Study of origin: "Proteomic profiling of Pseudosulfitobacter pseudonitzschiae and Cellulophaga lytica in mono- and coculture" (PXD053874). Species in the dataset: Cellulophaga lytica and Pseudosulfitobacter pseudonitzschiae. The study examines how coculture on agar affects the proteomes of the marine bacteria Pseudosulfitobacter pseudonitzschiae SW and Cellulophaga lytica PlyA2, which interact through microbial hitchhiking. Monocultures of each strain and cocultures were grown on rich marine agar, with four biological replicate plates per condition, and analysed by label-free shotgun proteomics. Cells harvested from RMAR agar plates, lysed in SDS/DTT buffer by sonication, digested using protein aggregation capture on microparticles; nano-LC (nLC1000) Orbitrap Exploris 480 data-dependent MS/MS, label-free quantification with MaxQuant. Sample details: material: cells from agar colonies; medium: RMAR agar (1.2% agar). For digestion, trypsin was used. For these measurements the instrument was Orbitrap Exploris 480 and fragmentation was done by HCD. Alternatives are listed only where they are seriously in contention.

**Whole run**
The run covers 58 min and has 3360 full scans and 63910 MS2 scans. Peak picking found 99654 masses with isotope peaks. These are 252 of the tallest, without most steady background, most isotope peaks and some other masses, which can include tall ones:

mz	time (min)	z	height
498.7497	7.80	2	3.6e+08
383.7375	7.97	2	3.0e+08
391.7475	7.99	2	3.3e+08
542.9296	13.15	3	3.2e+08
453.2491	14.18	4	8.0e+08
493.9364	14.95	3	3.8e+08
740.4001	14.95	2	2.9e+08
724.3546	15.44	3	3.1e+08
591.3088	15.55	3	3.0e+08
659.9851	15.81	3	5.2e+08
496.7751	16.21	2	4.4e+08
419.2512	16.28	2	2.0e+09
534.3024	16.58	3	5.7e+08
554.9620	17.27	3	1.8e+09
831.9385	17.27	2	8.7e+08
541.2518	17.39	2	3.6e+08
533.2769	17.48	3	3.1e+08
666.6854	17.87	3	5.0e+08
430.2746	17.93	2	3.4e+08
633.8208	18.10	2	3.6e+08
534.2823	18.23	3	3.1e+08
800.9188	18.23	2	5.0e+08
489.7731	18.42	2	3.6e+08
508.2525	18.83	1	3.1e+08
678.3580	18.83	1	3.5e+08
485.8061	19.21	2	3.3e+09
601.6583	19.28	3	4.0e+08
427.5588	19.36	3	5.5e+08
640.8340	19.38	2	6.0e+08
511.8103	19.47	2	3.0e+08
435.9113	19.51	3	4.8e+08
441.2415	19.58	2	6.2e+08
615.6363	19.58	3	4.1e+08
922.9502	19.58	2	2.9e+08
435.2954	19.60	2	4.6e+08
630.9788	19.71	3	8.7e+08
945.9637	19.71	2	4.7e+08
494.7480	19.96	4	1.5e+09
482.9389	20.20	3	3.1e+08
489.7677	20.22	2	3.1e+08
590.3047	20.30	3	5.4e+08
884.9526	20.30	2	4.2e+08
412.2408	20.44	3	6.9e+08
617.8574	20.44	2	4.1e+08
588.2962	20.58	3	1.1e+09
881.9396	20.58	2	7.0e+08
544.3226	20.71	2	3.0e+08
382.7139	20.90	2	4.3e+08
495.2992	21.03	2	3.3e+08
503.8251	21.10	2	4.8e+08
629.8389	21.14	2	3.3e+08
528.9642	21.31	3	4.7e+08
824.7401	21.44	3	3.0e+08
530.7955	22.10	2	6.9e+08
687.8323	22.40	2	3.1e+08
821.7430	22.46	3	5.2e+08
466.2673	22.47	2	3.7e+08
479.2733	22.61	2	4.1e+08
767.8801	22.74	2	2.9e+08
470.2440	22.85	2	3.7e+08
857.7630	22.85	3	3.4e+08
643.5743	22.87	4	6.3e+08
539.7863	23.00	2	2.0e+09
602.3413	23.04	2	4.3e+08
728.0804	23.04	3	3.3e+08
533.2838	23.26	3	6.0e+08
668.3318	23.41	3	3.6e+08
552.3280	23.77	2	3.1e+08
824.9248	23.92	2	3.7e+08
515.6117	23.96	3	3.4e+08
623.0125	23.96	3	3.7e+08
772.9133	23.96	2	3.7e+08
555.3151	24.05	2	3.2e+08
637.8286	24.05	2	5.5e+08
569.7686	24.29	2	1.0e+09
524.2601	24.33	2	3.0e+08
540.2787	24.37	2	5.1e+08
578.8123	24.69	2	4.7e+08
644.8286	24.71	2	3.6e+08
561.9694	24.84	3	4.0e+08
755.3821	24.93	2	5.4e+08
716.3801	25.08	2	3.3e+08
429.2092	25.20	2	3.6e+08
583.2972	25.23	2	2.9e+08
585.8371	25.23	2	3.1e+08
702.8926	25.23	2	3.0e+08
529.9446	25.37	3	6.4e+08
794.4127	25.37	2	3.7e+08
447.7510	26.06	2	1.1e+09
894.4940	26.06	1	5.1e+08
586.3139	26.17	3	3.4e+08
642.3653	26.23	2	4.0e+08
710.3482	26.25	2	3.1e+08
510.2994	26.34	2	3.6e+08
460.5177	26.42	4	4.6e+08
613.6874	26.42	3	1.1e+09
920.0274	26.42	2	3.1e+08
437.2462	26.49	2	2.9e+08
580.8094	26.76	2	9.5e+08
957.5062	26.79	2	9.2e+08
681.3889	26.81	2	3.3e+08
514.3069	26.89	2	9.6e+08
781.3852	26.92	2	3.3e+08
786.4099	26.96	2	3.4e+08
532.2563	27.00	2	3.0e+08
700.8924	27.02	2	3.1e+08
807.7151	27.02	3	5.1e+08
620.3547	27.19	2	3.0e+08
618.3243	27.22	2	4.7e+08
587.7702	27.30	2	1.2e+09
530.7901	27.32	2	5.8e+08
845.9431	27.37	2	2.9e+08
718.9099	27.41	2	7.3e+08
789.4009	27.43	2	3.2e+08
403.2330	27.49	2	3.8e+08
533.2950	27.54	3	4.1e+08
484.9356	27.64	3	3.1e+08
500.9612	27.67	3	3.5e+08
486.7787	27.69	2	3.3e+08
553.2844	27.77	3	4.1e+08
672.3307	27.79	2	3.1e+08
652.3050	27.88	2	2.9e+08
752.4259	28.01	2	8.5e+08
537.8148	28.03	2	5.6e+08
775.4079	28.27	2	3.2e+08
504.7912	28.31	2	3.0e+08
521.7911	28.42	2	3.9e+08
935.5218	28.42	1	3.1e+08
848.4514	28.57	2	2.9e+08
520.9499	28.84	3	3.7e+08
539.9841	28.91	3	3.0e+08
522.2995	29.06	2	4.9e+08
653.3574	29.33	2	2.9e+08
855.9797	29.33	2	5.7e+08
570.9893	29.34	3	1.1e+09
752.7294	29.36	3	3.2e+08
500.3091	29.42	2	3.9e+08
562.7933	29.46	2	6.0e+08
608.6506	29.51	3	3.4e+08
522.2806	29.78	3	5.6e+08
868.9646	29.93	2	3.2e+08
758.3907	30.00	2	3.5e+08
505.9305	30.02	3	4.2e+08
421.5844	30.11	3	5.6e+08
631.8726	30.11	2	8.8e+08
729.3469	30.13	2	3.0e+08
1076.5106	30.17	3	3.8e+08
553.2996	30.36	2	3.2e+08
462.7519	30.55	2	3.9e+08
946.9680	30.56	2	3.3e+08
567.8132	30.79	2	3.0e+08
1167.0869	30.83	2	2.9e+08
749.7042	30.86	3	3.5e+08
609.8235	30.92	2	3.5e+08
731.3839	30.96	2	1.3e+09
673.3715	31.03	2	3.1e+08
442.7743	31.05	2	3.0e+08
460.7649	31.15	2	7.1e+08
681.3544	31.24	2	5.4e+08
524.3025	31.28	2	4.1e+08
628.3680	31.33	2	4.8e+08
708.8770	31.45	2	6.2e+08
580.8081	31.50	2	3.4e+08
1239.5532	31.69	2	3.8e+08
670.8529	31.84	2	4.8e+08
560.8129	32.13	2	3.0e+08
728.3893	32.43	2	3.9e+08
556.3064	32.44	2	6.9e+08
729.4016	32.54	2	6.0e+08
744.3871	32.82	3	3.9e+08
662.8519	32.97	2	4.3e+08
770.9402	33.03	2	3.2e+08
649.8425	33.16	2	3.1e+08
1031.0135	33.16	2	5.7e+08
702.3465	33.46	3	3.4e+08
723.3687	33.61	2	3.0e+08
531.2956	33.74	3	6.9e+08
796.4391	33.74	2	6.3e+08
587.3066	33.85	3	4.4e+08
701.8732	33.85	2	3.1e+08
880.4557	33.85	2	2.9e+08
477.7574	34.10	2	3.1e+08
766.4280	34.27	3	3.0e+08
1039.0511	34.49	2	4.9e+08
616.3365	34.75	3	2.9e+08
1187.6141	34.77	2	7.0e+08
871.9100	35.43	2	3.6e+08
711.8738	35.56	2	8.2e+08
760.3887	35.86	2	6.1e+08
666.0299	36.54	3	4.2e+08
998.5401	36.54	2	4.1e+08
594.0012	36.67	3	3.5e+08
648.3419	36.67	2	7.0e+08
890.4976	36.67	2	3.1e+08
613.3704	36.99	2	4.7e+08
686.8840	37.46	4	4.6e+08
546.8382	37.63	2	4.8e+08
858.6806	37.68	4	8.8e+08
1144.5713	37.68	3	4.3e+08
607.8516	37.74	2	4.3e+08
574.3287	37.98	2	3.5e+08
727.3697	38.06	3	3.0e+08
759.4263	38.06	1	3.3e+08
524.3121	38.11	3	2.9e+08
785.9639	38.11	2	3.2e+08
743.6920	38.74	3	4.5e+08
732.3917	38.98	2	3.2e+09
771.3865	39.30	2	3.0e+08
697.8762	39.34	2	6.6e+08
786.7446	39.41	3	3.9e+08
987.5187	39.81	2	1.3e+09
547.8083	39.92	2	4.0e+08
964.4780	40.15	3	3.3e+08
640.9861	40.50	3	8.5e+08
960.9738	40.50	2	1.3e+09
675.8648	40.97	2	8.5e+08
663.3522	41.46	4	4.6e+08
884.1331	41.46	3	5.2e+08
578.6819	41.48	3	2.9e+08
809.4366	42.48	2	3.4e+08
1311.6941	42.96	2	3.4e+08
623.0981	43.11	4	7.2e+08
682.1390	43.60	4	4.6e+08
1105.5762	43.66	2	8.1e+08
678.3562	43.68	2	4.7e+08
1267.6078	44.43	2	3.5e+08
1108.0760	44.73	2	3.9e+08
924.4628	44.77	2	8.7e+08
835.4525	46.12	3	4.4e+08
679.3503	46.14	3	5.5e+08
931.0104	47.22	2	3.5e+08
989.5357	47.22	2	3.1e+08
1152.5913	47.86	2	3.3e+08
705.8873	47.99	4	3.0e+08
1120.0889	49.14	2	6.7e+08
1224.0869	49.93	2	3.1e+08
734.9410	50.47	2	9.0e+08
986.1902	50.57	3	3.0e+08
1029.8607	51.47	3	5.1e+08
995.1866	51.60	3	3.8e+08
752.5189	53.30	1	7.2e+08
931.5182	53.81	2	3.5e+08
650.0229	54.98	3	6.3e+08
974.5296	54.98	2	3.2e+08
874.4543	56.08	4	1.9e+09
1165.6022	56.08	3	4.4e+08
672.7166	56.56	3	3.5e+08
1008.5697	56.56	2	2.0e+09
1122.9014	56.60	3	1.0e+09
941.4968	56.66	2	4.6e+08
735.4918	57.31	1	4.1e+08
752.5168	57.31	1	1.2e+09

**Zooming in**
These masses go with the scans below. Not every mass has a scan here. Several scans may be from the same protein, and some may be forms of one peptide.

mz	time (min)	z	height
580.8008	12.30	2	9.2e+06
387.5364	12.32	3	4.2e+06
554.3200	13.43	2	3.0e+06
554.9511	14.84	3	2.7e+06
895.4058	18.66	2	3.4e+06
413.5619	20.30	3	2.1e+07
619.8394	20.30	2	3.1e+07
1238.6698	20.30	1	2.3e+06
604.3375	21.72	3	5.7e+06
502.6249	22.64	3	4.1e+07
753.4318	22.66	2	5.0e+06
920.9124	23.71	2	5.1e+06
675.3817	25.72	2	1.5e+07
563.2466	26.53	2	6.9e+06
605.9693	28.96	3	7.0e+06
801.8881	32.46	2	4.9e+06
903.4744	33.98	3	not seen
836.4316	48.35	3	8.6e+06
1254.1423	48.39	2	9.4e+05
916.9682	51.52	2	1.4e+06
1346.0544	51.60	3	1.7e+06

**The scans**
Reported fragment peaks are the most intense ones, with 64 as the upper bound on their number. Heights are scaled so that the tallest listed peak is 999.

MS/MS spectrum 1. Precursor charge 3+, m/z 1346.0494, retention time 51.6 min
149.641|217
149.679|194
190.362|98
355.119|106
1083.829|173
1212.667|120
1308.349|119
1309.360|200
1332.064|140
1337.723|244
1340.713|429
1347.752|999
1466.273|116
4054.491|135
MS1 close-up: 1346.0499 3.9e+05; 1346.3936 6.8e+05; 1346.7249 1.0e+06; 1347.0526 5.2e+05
Fragment annotation: no assignments
Peptide call: no reliable match

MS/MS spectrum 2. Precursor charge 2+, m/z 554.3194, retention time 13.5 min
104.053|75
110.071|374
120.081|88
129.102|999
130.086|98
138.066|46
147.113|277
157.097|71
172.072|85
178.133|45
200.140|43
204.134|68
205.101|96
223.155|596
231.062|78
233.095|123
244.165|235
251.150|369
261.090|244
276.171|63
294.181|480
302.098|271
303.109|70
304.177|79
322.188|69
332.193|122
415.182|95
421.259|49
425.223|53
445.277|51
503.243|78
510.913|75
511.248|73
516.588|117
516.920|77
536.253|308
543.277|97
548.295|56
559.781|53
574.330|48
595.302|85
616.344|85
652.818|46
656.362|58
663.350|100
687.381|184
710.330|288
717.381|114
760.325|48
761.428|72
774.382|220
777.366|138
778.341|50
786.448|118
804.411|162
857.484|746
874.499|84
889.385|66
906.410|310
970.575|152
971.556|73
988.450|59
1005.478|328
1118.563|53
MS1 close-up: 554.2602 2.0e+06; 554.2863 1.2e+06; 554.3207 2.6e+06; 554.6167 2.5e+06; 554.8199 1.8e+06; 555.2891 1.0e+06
Fragment annotation:
147.113  y1
204.134  y2
332.193  y4
445.277  y5
616.344  y7
687.381  y8
786.448  y9
857.484  y10
970.575  y11
251.150  b2
322.188  b3
421.259  b4
129.102  y1-H2O
130.086  y1-NH3
304.177  b3-H2O
223.155  a2
110.071  immonium H
Peptide call: HIAVAGNIGAGK [99%]
Source protein: Deoxyadenosine kinase (Celly_1960, F0RD81)
Probably mixed in: IKDDAIVENDRMNK (3+), giving b5 543.277, y4 548.295, b6 656.362, y6 777.366, y7 906.410, y8 1005.478, y9 1118.563

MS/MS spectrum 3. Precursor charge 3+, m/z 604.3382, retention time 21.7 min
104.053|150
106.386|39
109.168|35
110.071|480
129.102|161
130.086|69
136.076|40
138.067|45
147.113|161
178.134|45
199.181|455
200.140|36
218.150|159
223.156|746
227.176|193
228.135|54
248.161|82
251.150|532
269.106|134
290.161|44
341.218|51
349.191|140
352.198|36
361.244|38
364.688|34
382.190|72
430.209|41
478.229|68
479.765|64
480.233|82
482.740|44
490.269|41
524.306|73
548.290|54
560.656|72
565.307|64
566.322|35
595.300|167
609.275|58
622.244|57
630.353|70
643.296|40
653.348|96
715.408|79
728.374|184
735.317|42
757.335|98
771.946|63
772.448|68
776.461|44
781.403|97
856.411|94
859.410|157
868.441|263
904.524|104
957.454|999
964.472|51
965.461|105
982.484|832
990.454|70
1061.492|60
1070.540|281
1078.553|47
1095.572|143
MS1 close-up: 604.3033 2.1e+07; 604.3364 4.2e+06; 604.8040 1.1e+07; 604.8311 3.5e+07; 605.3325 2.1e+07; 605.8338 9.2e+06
Fragment annotation:
776.461  y7
904.524  y9
566.322  y11²⁺
630.353  y13²⁺
715.408  y15²⁺
771.946  y16²⁺
560.656  y17³⁺
269.106  b2
382.190  b3
104.053  immonium M
110.071  immonium H
772.448  y16²⁺ M+1
Peptide call: MHIAVAGNIGAGKTTLTR [90%]
Source protein: Deoxyadenosine kinase (Celly_1960, F0RD81)
Probably mixed in: HITVNYMMAK (2+), giving y1 147.113, y2 218.150, b2 251.150, y3 349.191, b3 352.198, y4 480.233, b5 565.307, y5 643.296, b6 728.374, y6 757.335, b7 859.410, y8 957.454, b8 990.454, b9 1061.492, y9 1070.540

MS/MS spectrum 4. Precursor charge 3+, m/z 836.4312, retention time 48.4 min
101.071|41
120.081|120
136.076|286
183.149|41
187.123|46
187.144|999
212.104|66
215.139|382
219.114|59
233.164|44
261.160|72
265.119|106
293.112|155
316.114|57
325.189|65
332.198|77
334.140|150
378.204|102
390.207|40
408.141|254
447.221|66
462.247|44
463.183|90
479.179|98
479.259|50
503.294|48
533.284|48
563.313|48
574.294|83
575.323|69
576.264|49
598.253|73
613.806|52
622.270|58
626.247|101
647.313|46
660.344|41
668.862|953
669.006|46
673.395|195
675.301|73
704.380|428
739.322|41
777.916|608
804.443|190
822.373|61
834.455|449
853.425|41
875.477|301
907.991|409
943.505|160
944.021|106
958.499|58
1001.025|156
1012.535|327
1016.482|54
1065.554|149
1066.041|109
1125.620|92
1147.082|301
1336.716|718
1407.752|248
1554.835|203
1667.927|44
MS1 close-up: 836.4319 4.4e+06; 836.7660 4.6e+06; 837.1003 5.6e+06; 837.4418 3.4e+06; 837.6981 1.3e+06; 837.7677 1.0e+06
Fragment annotation:
390.207  y3
503.294  y4
673.395  y6
804.443  y7
875.477  y8
1012.535  y9
1125.620  y10
563.313  y10²⁺
1336.716  y12
668.862  y12²⁺
1407.752  y13
704.380  y13²⁺
1554.835  y14
777.916  y14²⁺
834.455  y15²⁺
907.991  y16²⁺
943.505  y17²⁺
1001.025  y18²⁺
1065.554  y19²⁺
1147.082  y20²⁺
215.139  b2
378.204  b3
622.270  b5
660.344  y12-NH3²⁺
675.301  b6-H2O
822.373  b7-H2O
187.144  a2
212.104  int(PN)
219.114  int(AF)
233.164  int(FI-CO)
261.160  int(FI)
265.119  int(YE-CO)
293.112  int(YE)
316.114  int(EDA)
325.189  int(PNL)
332.198  int(AFI)
334.140  int(DAF)
408.141  int(YED)
447.221  int(DAFI)
462.247  int(PNLH)
463.183  int(EDAF)
479.179  int(YEDA)
533.284  int(PNLHA)
120.081  immonium F
136.076  immonium Y
Peptide call: TIYEDAFIFAPNLHAMGLLTNR [99%]
Source protein: Deoxyadenosine kinase (Celly_1960, F0RD81)

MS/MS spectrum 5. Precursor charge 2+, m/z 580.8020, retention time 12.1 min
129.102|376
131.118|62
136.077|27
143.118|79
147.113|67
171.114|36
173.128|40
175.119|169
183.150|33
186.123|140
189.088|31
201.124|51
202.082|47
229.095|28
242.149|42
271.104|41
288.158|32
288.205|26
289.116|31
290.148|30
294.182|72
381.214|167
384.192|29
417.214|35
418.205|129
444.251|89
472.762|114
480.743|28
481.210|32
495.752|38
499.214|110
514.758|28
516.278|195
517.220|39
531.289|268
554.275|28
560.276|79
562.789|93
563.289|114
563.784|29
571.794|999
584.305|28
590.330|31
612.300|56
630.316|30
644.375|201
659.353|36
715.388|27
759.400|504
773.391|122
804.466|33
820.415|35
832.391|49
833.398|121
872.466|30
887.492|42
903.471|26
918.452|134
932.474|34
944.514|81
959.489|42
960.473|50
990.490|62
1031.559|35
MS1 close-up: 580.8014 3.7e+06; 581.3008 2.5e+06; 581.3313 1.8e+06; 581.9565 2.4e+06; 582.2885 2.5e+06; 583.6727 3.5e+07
Fragment annotation:
175.119  y1
290.148  y2
418.205  y3
531.289  y4
644.375  y5
759.400  y6
887.492  y7
444.251  y7²⁺
944.514  y8
472.762  y8²⁺
1031.559  y9
516.278  y9²⁺
517.220  b5
630.316  b6
384.192  b4-H2O
499.214  b5-H2O
612.300  b6-H2O
189.088  a2
571.794  precursor-H2O²⁺
186.123  int(GK)
242.149  int(IQ)
Peptide call: ESGKDIIQDR [99%]
Source protein: Deoxyadenosine kinase (Celly_1960, F0RD81)

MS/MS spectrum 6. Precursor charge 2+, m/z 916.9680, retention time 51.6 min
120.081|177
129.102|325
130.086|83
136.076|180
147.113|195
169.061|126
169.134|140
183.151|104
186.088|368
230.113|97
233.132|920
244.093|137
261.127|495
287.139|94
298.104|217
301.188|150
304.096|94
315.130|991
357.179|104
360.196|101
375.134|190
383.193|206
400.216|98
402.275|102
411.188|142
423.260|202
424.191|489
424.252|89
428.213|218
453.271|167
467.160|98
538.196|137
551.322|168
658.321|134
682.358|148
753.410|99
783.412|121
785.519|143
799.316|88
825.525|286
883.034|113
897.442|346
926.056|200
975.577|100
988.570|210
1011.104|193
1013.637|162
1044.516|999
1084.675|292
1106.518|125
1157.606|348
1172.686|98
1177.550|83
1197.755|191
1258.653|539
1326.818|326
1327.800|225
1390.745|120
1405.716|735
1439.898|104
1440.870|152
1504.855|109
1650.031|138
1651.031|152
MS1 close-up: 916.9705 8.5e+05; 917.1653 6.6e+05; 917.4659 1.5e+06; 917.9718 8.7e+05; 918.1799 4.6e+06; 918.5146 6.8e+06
Fragment annotation:
147.113  y1
423.260  y3
551.322  y4
682.358  y5
783.412  y6
897.442  y7
1044.516  y8
1157.606  y9
1258.653  y10
1405.716  y11
186.088  b2
315.130  b3
428.213  b4
129.102  y1-H2O
130.086  y1-NH3
169.061  b2-NH3
298.104  b3-NH3
411.188  b4-NH3
658.321  b6-H2O
287.139  a3
400.216  a4
244.093  int(NE)
357.179  int(NEI)
120.081  immonium F
136.076  immonium Y
Peptide call: ANEIFTIFNTMQYIK [99%]
Source protein: Uncharacterized protein family UPF0029, Impact, N-terminal protein (Celly_3302, F0RFA2)

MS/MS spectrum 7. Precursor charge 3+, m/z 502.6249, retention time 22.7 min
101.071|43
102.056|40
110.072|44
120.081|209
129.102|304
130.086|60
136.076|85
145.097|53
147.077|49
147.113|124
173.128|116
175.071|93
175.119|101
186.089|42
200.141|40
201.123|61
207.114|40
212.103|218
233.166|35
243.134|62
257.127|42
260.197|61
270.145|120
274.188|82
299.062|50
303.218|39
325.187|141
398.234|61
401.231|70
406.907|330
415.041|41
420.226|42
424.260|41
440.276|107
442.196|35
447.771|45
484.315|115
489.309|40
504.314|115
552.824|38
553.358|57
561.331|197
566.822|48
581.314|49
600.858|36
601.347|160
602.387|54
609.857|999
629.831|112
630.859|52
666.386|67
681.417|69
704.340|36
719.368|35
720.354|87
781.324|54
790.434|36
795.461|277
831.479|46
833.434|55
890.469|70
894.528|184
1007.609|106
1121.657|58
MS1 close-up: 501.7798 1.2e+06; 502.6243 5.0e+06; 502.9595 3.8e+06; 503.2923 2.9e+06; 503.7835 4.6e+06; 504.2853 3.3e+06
Fragment annotation:
175.119  y1
303.218  y2
440.276  y3
553.358  y4
681.417  y5
795.461  y6
398.234  y6²⁺
894.528  y7
447.771  y7²⁺
1007.609  y8
504.314  y8²⁺
1121.657  y9
561.331  y9²⁺
609.857  y10²⁺
406.907  y10³⁺
175.071  b2
552.824  y9-NH3²⁺
601.347  y10-NH3²⁺
270.145  b3-H2O
147.077  a2
173.128  int(SI-CO)
201.123  int(SI)
212.103  int(PN)
325.187  int(IPN)
101.071  immonium Q
110.072  immonium H
Peptide call: SSIPNLVNQIHKR [99%]
Source protein: Deoxyadenosine kinase (Celly_1960, F0RD81)

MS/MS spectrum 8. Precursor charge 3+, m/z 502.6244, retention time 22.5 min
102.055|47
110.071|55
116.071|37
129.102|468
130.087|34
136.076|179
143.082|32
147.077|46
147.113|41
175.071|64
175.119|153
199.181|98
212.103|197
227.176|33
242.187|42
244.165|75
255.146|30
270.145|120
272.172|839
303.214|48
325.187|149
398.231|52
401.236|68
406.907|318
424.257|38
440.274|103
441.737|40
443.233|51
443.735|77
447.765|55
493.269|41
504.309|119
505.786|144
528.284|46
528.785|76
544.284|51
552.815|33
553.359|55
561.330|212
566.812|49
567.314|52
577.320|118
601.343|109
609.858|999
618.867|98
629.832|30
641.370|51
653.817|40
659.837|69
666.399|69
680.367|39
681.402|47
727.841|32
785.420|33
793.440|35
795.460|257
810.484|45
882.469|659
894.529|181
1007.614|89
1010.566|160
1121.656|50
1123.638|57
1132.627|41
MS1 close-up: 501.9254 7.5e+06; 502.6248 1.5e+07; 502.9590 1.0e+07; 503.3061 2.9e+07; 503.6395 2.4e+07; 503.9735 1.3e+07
Same precursor as scan 7 and at about the same time. Recurring here: scan 7's y7, y7²⁺, y8, y8²⁺, y9, y9²⁺, y10²⁺ and y10³⁺.
Fragment annotation:
175.119  y1
303.214  y2
440.274  y3
553.359  y4
795.460  y6
398.231  y6²⁺
894.529  y7
447.765  y7²⁺
1007.614  y8
504.309  y8²⁺
1121.656  y9
561.330  y9²⁺
609.858  y10²⁺
406.907  y10³⁺
666.399  y11²⁺
175.071  b2
552.815  y9-NH3²⁺
601.343  y10-NH3²⁺
270.145  b3-H2O
147.077  a2
325.187  int(IPN)
424.257  int(PNLV)
110.071  immonium H
Peptide call: SSIPNLVNQIHKR [99%]
Source protein: Deoxyadenosine kinase (Celly_1960, F0RD81)

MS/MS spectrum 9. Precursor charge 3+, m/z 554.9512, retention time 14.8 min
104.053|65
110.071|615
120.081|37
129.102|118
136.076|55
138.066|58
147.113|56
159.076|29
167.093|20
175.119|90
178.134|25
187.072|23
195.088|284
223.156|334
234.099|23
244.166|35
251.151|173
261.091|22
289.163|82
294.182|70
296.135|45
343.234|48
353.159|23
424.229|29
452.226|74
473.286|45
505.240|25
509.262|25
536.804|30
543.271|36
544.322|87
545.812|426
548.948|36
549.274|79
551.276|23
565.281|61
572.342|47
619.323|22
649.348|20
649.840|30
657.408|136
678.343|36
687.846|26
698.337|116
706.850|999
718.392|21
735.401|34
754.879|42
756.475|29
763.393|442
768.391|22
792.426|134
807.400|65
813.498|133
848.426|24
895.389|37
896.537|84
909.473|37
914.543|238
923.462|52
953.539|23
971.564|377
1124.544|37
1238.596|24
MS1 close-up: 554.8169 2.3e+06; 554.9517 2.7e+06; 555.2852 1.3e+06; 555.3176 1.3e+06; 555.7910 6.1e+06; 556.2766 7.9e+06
Fragment annotation: no assignments
Peptide call: no confident match

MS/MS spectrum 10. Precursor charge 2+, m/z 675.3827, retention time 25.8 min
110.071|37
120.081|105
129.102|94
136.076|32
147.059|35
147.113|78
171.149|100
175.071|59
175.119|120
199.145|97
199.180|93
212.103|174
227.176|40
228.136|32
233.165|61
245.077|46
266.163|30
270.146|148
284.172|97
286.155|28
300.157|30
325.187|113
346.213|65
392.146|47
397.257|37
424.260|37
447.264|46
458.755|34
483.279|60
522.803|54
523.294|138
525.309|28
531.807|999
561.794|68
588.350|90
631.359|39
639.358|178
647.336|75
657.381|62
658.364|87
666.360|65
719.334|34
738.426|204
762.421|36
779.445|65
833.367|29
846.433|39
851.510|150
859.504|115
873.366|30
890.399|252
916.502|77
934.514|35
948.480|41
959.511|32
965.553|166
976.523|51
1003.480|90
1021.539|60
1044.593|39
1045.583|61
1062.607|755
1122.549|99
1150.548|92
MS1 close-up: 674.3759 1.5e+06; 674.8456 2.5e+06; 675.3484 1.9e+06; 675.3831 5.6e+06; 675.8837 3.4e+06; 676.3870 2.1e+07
Against scan 8, the neutral mass is about 156.10 Da lighter. Recurring here: scan 8's b2. Moved by the same mass: that scan's y2 to 147.113 (y1 here), y3 to 284.172 (y2 here), y4 to 397.257 (y3 here), y6 to 639.358 (y5 here), y7 to 738.426 (y6 here).
Fragment annotation:
147.113  y1
284.172  y2
397.257  y3
639.358  y5
738.426  y6
851.510  y7
965.553  y8
483.279  y8²⁺
1062.607  y9
531.807  y9²⁺
588.350  y10²⁺
175.071  b2
129.102  y1-H2O
266.163  y2-H2O
1045.583  y9-NH3
523.294  y9-NH3²⁺
270.146  b3-H2O
212.103  int(PN)
228.136  int(NL)
325.187  int(IPN)
666.360  int(PNLVNQ)
110.071  immonium H
Peptide call: SSIPNLVNQIHK [99%]
Source protein: Deoxyadenosine kinase (Celly_1960, F0RD81)

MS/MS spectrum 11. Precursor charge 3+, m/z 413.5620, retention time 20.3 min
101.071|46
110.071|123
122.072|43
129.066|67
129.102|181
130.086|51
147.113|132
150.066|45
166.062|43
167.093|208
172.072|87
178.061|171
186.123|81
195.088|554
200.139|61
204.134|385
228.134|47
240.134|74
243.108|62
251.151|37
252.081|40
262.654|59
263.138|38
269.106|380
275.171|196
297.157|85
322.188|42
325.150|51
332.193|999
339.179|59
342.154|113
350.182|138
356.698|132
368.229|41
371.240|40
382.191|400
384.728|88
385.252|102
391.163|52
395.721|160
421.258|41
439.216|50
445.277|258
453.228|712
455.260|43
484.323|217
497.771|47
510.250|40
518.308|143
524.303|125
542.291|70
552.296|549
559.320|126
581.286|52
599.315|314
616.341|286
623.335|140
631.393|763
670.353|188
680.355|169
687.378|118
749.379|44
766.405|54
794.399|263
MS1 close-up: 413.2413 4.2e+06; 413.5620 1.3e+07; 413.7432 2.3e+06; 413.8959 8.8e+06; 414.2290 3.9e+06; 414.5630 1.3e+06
Relative to scan 2, the neutral mass is about 131.04 Da heavier. The peaks in common include scan 2's y1, y2, y4, y5, y7 and y8. Shifted by that mass: that scan's b2 to 382.191 (b3 here), b3 to 453.228 (b4 here), b4 to 552.296 (b5 here).
Fragment annotation:
147.113  y1
204.134  y2
275.171  y3
332.193  y4
445.277  y5
559.320  y6
616.341  y7
687.378  y8
269.106  b2
382.191  b3
453.228  b4
552.296  b5
623.335  b6
680.355  b7
794.399  b8
129.102  y1-H2O
130.086  y1-NH3
186.123  y2-H2O
542.291  y6-NH3
599.315  y7-NH3
670.353  y8-NH3
524.303  a5
766.405  a8
101.071  int(AG-CO)
129.066  int(AG)
172.072  int(GN)
200.139  int(NI-CO)
228.134  int(NI)
243.108  int(AGN)
251.151  int(HI)
322.188  int(HIA)
421.258  int(HIAV)
110.071  immonium H
Peptide call: MHIAVAGNIGAGK [99%]
Source protein: Deoxyadenosine kinase (Celly_1960, F0RD81)

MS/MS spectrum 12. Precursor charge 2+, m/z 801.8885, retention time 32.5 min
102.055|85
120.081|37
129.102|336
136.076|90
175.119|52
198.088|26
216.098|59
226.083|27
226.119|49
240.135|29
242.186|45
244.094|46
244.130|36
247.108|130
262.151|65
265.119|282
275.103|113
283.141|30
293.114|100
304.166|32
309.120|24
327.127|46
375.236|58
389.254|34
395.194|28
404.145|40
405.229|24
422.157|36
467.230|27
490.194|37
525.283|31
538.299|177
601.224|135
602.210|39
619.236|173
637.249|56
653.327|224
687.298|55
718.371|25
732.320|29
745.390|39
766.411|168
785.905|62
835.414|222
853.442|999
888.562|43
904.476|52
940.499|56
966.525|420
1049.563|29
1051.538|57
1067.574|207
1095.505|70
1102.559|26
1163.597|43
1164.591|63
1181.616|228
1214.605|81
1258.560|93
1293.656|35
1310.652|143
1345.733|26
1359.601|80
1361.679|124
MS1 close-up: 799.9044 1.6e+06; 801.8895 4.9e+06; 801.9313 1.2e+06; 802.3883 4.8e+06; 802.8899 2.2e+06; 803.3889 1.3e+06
Fragment annotation:
175.119  y1
262.151  y2
375.236  y3
538.299  y4
653.327  y5
766.411  y6
853.442  y7
966.525  y8
1067.574  y9
1181.616  y10
1310.652  y11
293.114  b2
422.157  b3
637.249  b5
1049.563  y9-H2O
525.283  y9-H2O²⁺
1163.597  y10-H2O
1164.591  y10-NH3
275.103  b2-H2O
404.145  b3-H2O
619.236  b5-H2O
732.320  b6-H2O
102.055  a1
265.119  a2
198.088  int(NT-H2O)
216.098  int(NT)
226.083  int(EN-H2O)
244.094  int(EN)
136.076  immonium Y
Peptide call: EYENTISIDYLSR [99%]
Source protein: Deoxyadenosine kinase (Celly_1960, F0RD81)

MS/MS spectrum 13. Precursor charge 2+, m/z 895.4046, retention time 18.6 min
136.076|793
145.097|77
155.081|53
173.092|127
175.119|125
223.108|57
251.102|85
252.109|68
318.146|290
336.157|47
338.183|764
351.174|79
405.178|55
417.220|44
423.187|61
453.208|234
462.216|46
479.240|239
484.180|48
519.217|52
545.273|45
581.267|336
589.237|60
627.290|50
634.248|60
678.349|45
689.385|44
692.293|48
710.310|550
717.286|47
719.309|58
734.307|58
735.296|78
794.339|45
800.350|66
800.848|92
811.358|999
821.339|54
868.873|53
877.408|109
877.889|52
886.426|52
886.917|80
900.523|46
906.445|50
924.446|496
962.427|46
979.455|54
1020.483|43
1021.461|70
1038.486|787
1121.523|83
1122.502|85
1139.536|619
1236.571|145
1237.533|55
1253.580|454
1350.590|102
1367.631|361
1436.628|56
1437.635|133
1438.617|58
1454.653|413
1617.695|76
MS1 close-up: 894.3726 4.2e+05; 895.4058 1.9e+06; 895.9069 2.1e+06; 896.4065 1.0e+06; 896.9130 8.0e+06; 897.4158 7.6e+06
Fragment annotation: no assignments
Peptide call: unidentified

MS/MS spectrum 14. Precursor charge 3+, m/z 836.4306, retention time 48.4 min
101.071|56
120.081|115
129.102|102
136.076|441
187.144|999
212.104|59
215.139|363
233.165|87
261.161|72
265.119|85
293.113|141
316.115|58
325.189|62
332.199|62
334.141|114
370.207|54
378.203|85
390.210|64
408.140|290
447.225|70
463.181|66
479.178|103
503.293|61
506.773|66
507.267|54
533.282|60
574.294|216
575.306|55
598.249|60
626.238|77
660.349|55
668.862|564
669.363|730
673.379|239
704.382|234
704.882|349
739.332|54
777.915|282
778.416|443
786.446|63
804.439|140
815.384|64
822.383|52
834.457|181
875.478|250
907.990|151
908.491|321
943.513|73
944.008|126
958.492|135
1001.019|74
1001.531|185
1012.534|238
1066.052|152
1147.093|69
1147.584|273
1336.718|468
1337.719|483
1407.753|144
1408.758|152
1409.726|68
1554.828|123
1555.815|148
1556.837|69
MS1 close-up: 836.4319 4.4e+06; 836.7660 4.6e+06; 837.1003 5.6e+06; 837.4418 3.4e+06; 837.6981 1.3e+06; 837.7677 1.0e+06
Same precursor as scan 4 and at about the same time. Shared peaks include that scan's y13, y13²⁺, y14, y14²⁺, y15²⁺, y16²⁺, y17²⁺ and y18²⁺.
Fragment annotation:
390.210  y3
503.293  y4
804.439  y7
875.478  y8
1012.534  y9
506.773  y9²⁺
1336.718  y12
668.862  y12²⁺
1407.753  y13
704.382  y13²⁺
1554.828  y14
777.915  y14²⁺
834.457  y15²⁺
907.990  y16²⁺
943.513  y17²⁺
1001.019  y18²⁺
215.139  b2
378.203  b3
660.349  y12-NH3²⁺
187.144  a2
212.104  int(PN)
233.165  int(FI-CO)
261.161  int(FI)
265.119  int(YE-CO)
293.113  int(YE)
316.115  int(EDA)
325.189  int(PNL)
332.199  int(AFI)
334.141  int(DAF)
408.140  int(YED)
447.225  int(DAFI)
463.181  int(EDAF)
479.178  int(YEDA)
533.282  int(PNLHA)
120.081  immonium F
136.076  immonium Y
669.363  y12²⁺ M+1
704.882  y13²⁺ M+1
778.416  y14²⁺ M+1
908.491  y16²⁺ M+1
944.008  y17²⁺ M+1
1337.719  y12 M+1
1408.758  y13 M+1
Peptide call: TIYEDAFIFAPNLHAMGLLTNR [99%]
Source protein: Deoxyadenosine kinase (Celly_1960, F0RD81)
Probably mixed in: AAGAVIMEPIMKMEVLTPEENMGDIVGDLNR (4+), giving b5 370.207, y5 574.294, y7 786.446, y9 958.492

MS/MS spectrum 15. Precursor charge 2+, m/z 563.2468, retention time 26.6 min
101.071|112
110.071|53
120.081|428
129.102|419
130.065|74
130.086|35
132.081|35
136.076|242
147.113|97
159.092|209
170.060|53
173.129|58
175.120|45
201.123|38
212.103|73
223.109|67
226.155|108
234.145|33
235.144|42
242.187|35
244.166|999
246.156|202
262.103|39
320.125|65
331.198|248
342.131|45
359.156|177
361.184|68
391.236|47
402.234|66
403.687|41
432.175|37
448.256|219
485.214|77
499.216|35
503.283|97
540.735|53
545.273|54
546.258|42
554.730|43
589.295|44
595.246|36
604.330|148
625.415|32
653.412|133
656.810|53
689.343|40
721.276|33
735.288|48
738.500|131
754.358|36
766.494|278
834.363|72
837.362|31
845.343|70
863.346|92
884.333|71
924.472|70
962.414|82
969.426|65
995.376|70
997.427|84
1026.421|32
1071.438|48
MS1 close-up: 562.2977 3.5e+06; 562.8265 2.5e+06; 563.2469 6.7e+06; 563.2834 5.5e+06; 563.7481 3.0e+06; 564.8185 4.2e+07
Fragment annotation: no assignments
Peptide call: unidentified

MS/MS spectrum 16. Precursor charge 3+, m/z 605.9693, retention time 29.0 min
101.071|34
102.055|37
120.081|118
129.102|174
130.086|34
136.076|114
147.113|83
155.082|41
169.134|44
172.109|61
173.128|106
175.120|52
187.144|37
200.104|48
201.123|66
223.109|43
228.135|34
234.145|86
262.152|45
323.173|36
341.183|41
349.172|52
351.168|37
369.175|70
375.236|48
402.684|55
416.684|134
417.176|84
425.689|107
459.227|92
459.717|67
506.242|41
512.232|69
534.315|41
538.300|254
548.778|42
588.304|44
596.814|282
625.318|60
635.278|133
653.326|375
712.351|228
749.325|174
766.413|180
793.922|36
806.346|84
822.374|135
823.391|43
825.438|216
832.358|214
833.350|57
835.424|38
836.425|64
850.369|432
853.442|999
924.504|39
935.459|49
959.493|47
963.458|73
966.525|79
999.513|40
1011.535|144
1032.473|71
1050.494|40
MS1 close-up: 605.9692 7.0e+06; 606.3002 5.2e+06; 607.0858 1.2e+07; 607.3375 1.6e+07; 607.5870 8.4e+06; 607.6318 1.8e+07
Relative to scan 12, this peptide measures about 213.12 Da heavier. Shared peaks include that scan's y1, y2, y3, y4, y5, y6, y7 and y8. Moved by the same mass: that scan's b2 to 506.242 (b4 here), b3 to 635.278 (b5 here), b5 to 850.369 (b7 here).
Fragment annotation:
175.120  y1
262.152  y2
375.236  y3
538.300  y4
653.326  y5
766.413  y6
853.442  y7
966.525  y8
506.242  b4
635.278  b5
749.325  b6
850.369  b7
425.689  b7²⁺
963.458  b8
1050.494  b9
835.424  y7-H2O
836.425  y7-NH3
832.358  b7-H2O
833.350  b7-NH3
416.684  b7-H2O²⁺
417.176  b7-NH3²⁺
1032.473  b9-H2O
822.374  a7
935.459  a8
173.128  int(IS-CO)
201.123  int(IS)
102.055  immonium E
136.076  immonium Y
Peptide call: GREYENTISIDYLSR [99%]
Source protein: Deoxyadenosine kinase (Celly_1960, F0RD81)

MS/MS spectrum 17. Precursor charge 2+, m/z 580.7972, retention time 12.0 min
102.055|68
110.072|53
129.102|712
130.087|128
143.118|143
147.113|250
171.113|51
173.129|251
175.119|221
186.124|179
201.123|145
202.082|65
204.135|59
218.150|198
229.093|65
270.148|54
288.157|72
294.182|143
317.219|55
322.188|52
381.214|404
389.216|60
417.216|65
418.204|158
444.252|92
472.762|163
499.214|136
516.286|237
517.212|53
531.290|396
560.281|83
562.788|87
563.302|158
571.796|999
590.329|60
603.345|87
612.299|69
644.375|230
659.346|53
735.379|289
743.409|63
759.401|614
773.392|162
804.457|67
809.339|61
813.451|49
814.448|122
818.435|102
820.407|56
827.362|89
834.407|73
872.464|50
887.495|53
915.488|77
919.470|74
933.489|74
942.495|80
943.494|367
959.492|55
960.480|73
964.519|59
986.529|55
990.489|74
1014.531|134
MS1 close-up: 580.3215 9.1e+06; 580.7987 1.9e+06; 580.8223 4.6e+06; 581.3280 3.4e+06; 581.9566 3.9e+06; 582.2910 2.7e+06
The same precursor as scan 5 and at about the same time. Shared peaks include that scan's y1, y3, y4, y5, y6, y7, y7²⁺ and y8²⁺.
Fragment annotation:
175.119  y1
418.204  y3
531.290  y4
644.375  y5
759.401  y6
887.495  y7
444.252  y7²⁺
472.762  y8²⁺
1014.531  y9-NH3
499.214  b5-H2O
612.299  b6-H2O
102.055  a1
571.796  precursor-H2O²⁺
Peptide call: ESGKDIIQDR [90%]
Source protein: Deoxyadenosine kinase (Celly_1960, F0RD81)

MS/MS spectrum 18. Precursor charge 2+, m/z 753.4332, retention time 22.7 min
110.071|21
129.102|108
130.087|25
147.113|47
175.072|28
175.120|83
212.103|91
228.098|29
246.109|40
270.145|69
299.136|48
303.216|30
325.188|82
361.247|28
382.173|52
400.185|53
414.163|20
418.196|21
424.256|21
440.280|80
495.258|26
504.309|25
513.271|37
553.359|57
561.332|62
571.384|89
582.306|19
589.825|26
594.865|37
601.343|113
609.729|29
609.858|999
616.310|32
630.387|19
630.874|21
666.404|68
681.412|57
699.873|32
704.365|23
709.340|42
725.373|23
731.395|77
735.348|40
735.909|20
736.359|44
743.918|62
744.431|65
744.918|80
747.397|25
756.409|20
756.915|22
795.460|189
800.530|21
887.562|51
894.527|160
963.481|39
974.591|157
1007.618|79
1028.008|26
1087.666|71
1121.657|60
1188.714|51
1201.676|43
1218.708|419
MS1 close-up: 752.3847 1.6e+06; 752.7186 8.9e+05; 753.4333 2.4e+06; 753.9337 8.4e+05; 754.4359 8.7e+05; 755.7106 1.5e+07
The same neutral mass as scan 8, in a different charge state and at about the same time. Shared peaks include that scan's y6, y7, y8, y8²⁺, y9, y9²⁺, y10²⁺ and y11²⁺.
Fragment annotation:
175.120  y1
303.216  y2
440.280  y3
553.359  y4
681.412  y5
795.460  y6
894.527  y7
1007.618  y8
504.309  y8²⁺
1121.657  y9
561.332  y9²⁺
1218.708  y10
609.858  y10²⁺
666.404  y11²⁺
175.072  b2
1201.676  y10-NH3
601.343  y10-NH3²⁺
270.145  b3-H2O
744.431  precursor-H2O²⁺
744.918  precursor-NH3²⁺
212.103  int(PN)
325.188  int(IPN)
424.256  int(PNLV)
110.071  immonium H
Peptide call: SSIPNLVNQIHKR [99%]
Source protein: Deoxyadenosine kinase (Celly_1960, F0RD81)

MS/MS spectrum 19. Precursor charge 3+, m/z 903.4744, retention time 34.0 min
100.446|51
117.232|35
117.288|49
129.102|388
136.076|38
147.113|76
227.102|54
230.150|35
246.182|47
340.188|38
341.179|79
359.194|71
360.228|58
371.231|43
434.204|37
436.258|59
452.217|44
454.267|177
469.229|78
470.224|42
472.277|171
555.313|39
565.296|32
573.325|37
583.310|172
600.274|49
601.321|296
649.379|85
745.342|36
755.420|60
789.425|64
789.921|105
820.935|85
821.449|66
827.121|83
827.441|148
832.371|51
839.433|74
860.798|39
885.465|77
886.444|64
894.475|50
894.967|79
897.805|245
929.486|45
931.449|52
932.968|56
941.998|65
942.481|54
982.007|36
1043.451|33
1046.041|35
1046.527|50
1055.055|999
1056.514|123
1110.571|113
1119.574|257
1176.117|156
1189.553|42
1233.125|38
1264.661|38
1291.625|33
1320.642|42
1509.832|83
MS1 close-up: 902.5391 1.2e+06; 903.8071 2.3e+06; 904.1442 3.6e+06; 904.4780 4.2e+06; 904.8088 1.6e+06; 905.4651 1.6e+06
Fragment annotation: no assignments
Peptide call: no peptide assigned

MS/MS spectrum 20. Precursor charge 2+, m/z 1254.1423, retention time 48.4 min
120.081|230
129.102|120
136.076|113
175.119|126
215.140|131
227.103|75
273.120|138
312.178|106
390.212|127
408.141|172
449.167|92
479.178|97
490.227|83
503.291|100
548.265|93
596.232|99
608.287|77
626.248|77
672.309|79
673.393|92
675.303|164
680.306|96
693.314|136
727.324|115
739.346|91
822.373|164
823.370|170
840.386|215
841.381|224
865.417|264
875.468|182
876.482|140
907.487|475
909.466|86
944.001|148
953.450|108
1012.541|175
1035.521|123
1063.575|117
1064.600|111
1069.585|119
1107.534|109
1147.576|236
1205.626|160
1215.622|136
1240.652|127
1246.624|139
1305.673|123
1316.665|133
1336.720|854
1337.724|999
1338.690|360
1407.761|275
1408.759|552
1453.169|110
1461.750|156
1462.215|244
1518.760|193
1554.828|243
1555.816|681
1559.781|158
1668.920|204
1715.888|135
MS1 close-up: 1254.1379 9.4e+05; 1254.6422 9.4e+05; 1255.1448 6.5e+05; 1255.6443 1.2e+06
Same neutral mass as scan 14, at another charge and at about the same time. The peaks in common include that scan's b2, y3, y4, y8, y9, y12, y13 and y14.
Fragment annotation:
175.119  y1
390.212  y3
503.291  y4
673.393  y6
875.468  y8
1012.541  y9
1336.720  y12
1407.761  y13
1554.828  y14
215.140  b2
693.314  b6
840.386  b7
953.450  b8
675.303  b6-H2O
822.373  b7-H2O
408.141  int(YED)
479.178  int(YEDA)
120.081  immonium F
136.076  immonium Y
823.370  b7-H2O M+1
1337.724  y12 M+1
Peptide call: TIYEDAFIFAPNLHAMGLLTNR [99%]
Source protein: Deoxyadenosine kinase (Celly_1960, F0RD81)

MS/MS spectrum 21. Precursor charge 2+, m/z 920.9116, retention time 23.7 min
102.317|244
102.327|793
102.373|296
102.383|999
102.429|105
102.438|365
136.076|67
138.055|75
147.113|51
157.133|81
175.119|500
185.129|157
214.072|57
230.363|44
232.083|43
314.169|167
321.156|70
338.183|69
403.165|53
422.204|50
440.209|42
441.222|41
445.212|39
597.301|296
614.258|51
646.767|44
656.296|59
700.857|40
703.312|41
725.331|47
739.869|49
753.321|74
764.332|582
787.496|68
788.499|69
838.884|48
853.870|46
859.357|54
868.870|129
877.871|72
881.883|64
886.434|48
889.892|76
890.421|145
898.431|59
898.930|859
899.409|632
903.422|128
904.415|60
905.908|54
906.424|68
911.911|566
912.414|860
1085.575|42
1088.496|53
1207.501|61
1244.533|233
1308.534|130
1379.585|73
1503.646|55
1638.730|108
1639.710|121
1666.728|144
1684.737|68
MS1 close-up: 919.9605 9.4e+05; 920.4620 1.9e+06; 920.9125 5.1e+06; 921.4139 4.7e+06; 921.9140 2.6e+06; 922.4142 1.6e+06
Fragment annotation: no assignments
Peptide call: none found

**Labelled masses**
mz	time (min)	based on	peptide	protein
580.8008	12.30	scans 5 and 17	ESGKDIIQDR	Deoxyadenosine kinase (F0RD81)
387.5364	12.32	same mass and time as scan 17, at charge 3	ESGKDIIQDR	Deoxyadenosine kinase (F0RD81)
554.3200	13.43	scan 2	HIAVAGNIGAGK	Deoxyadenosine kinase (F0RD81)
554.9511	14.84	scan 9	no label	-
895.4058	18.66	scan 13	no label	-
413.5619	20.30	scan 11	MHIAVAGNIGAGK	Deoxyadenosine kinase (F0RD81)
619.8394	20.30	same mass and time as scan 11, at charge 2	MHIAVAGNIGAGK	Deoxyadenosine kinase (F0RD81)
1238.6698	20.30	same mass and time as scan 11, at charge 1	MHIAVAGNIGAGK	Deoxyadenosine kinase (F0RD81)
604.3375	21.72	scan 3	MHIAVAGNIGAGKTTLTR	Deoxyadenosine kinase (F0RD81)
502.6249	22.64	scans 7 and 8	SSIPNLVNQIHKR	Deoxyadenosine kinase (F0RD81)
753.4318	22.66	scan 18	SSIPNLVNQIHKR	Deoxyadenosine kinase (F0RD81)
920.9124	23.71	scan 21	no label	-
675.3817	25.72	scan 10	SSIPNLVNQIHK	Deoxyadenosine kinase (F0RD81)
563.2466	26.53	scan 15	no label	-
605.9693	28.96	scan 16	GREYENTISIDYLSR	Deoxyadenosine kinase (F0RD81)
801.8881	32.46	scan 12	EYENTISIDYLSR	Deoxyadenosine kinase (F0RD81)
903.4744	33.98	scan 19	no label	-
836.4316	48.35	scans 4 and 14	TIYEDAFIFAPNLHAMGLLTNR	Deoxyadenosine kinase (F0RD81)
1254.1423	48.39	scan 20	TIYEDAFIFAPNLHAMGLLTNR	Deoxyadenosine kinase (F0RD81)
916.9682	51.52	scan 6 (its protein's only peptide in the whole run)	ANEIFTIFNTMQYIK	Uncharacterized protein family UPF0029, Impact, N-terminal protein (F0RFA2) (rests on one peptide)
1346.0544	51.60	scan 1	no label	-

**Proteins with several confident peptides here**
- Scans 2, 3, 4, 5, 7, 8, 10, 11, 12, 14, 16, 17, 18 and 20: 9 peptides of Deoxyadenosine kinase (Celly_1960, F0RD81). These scans cover residues 1-18, 70-101 and 128-155 of its 206 residues.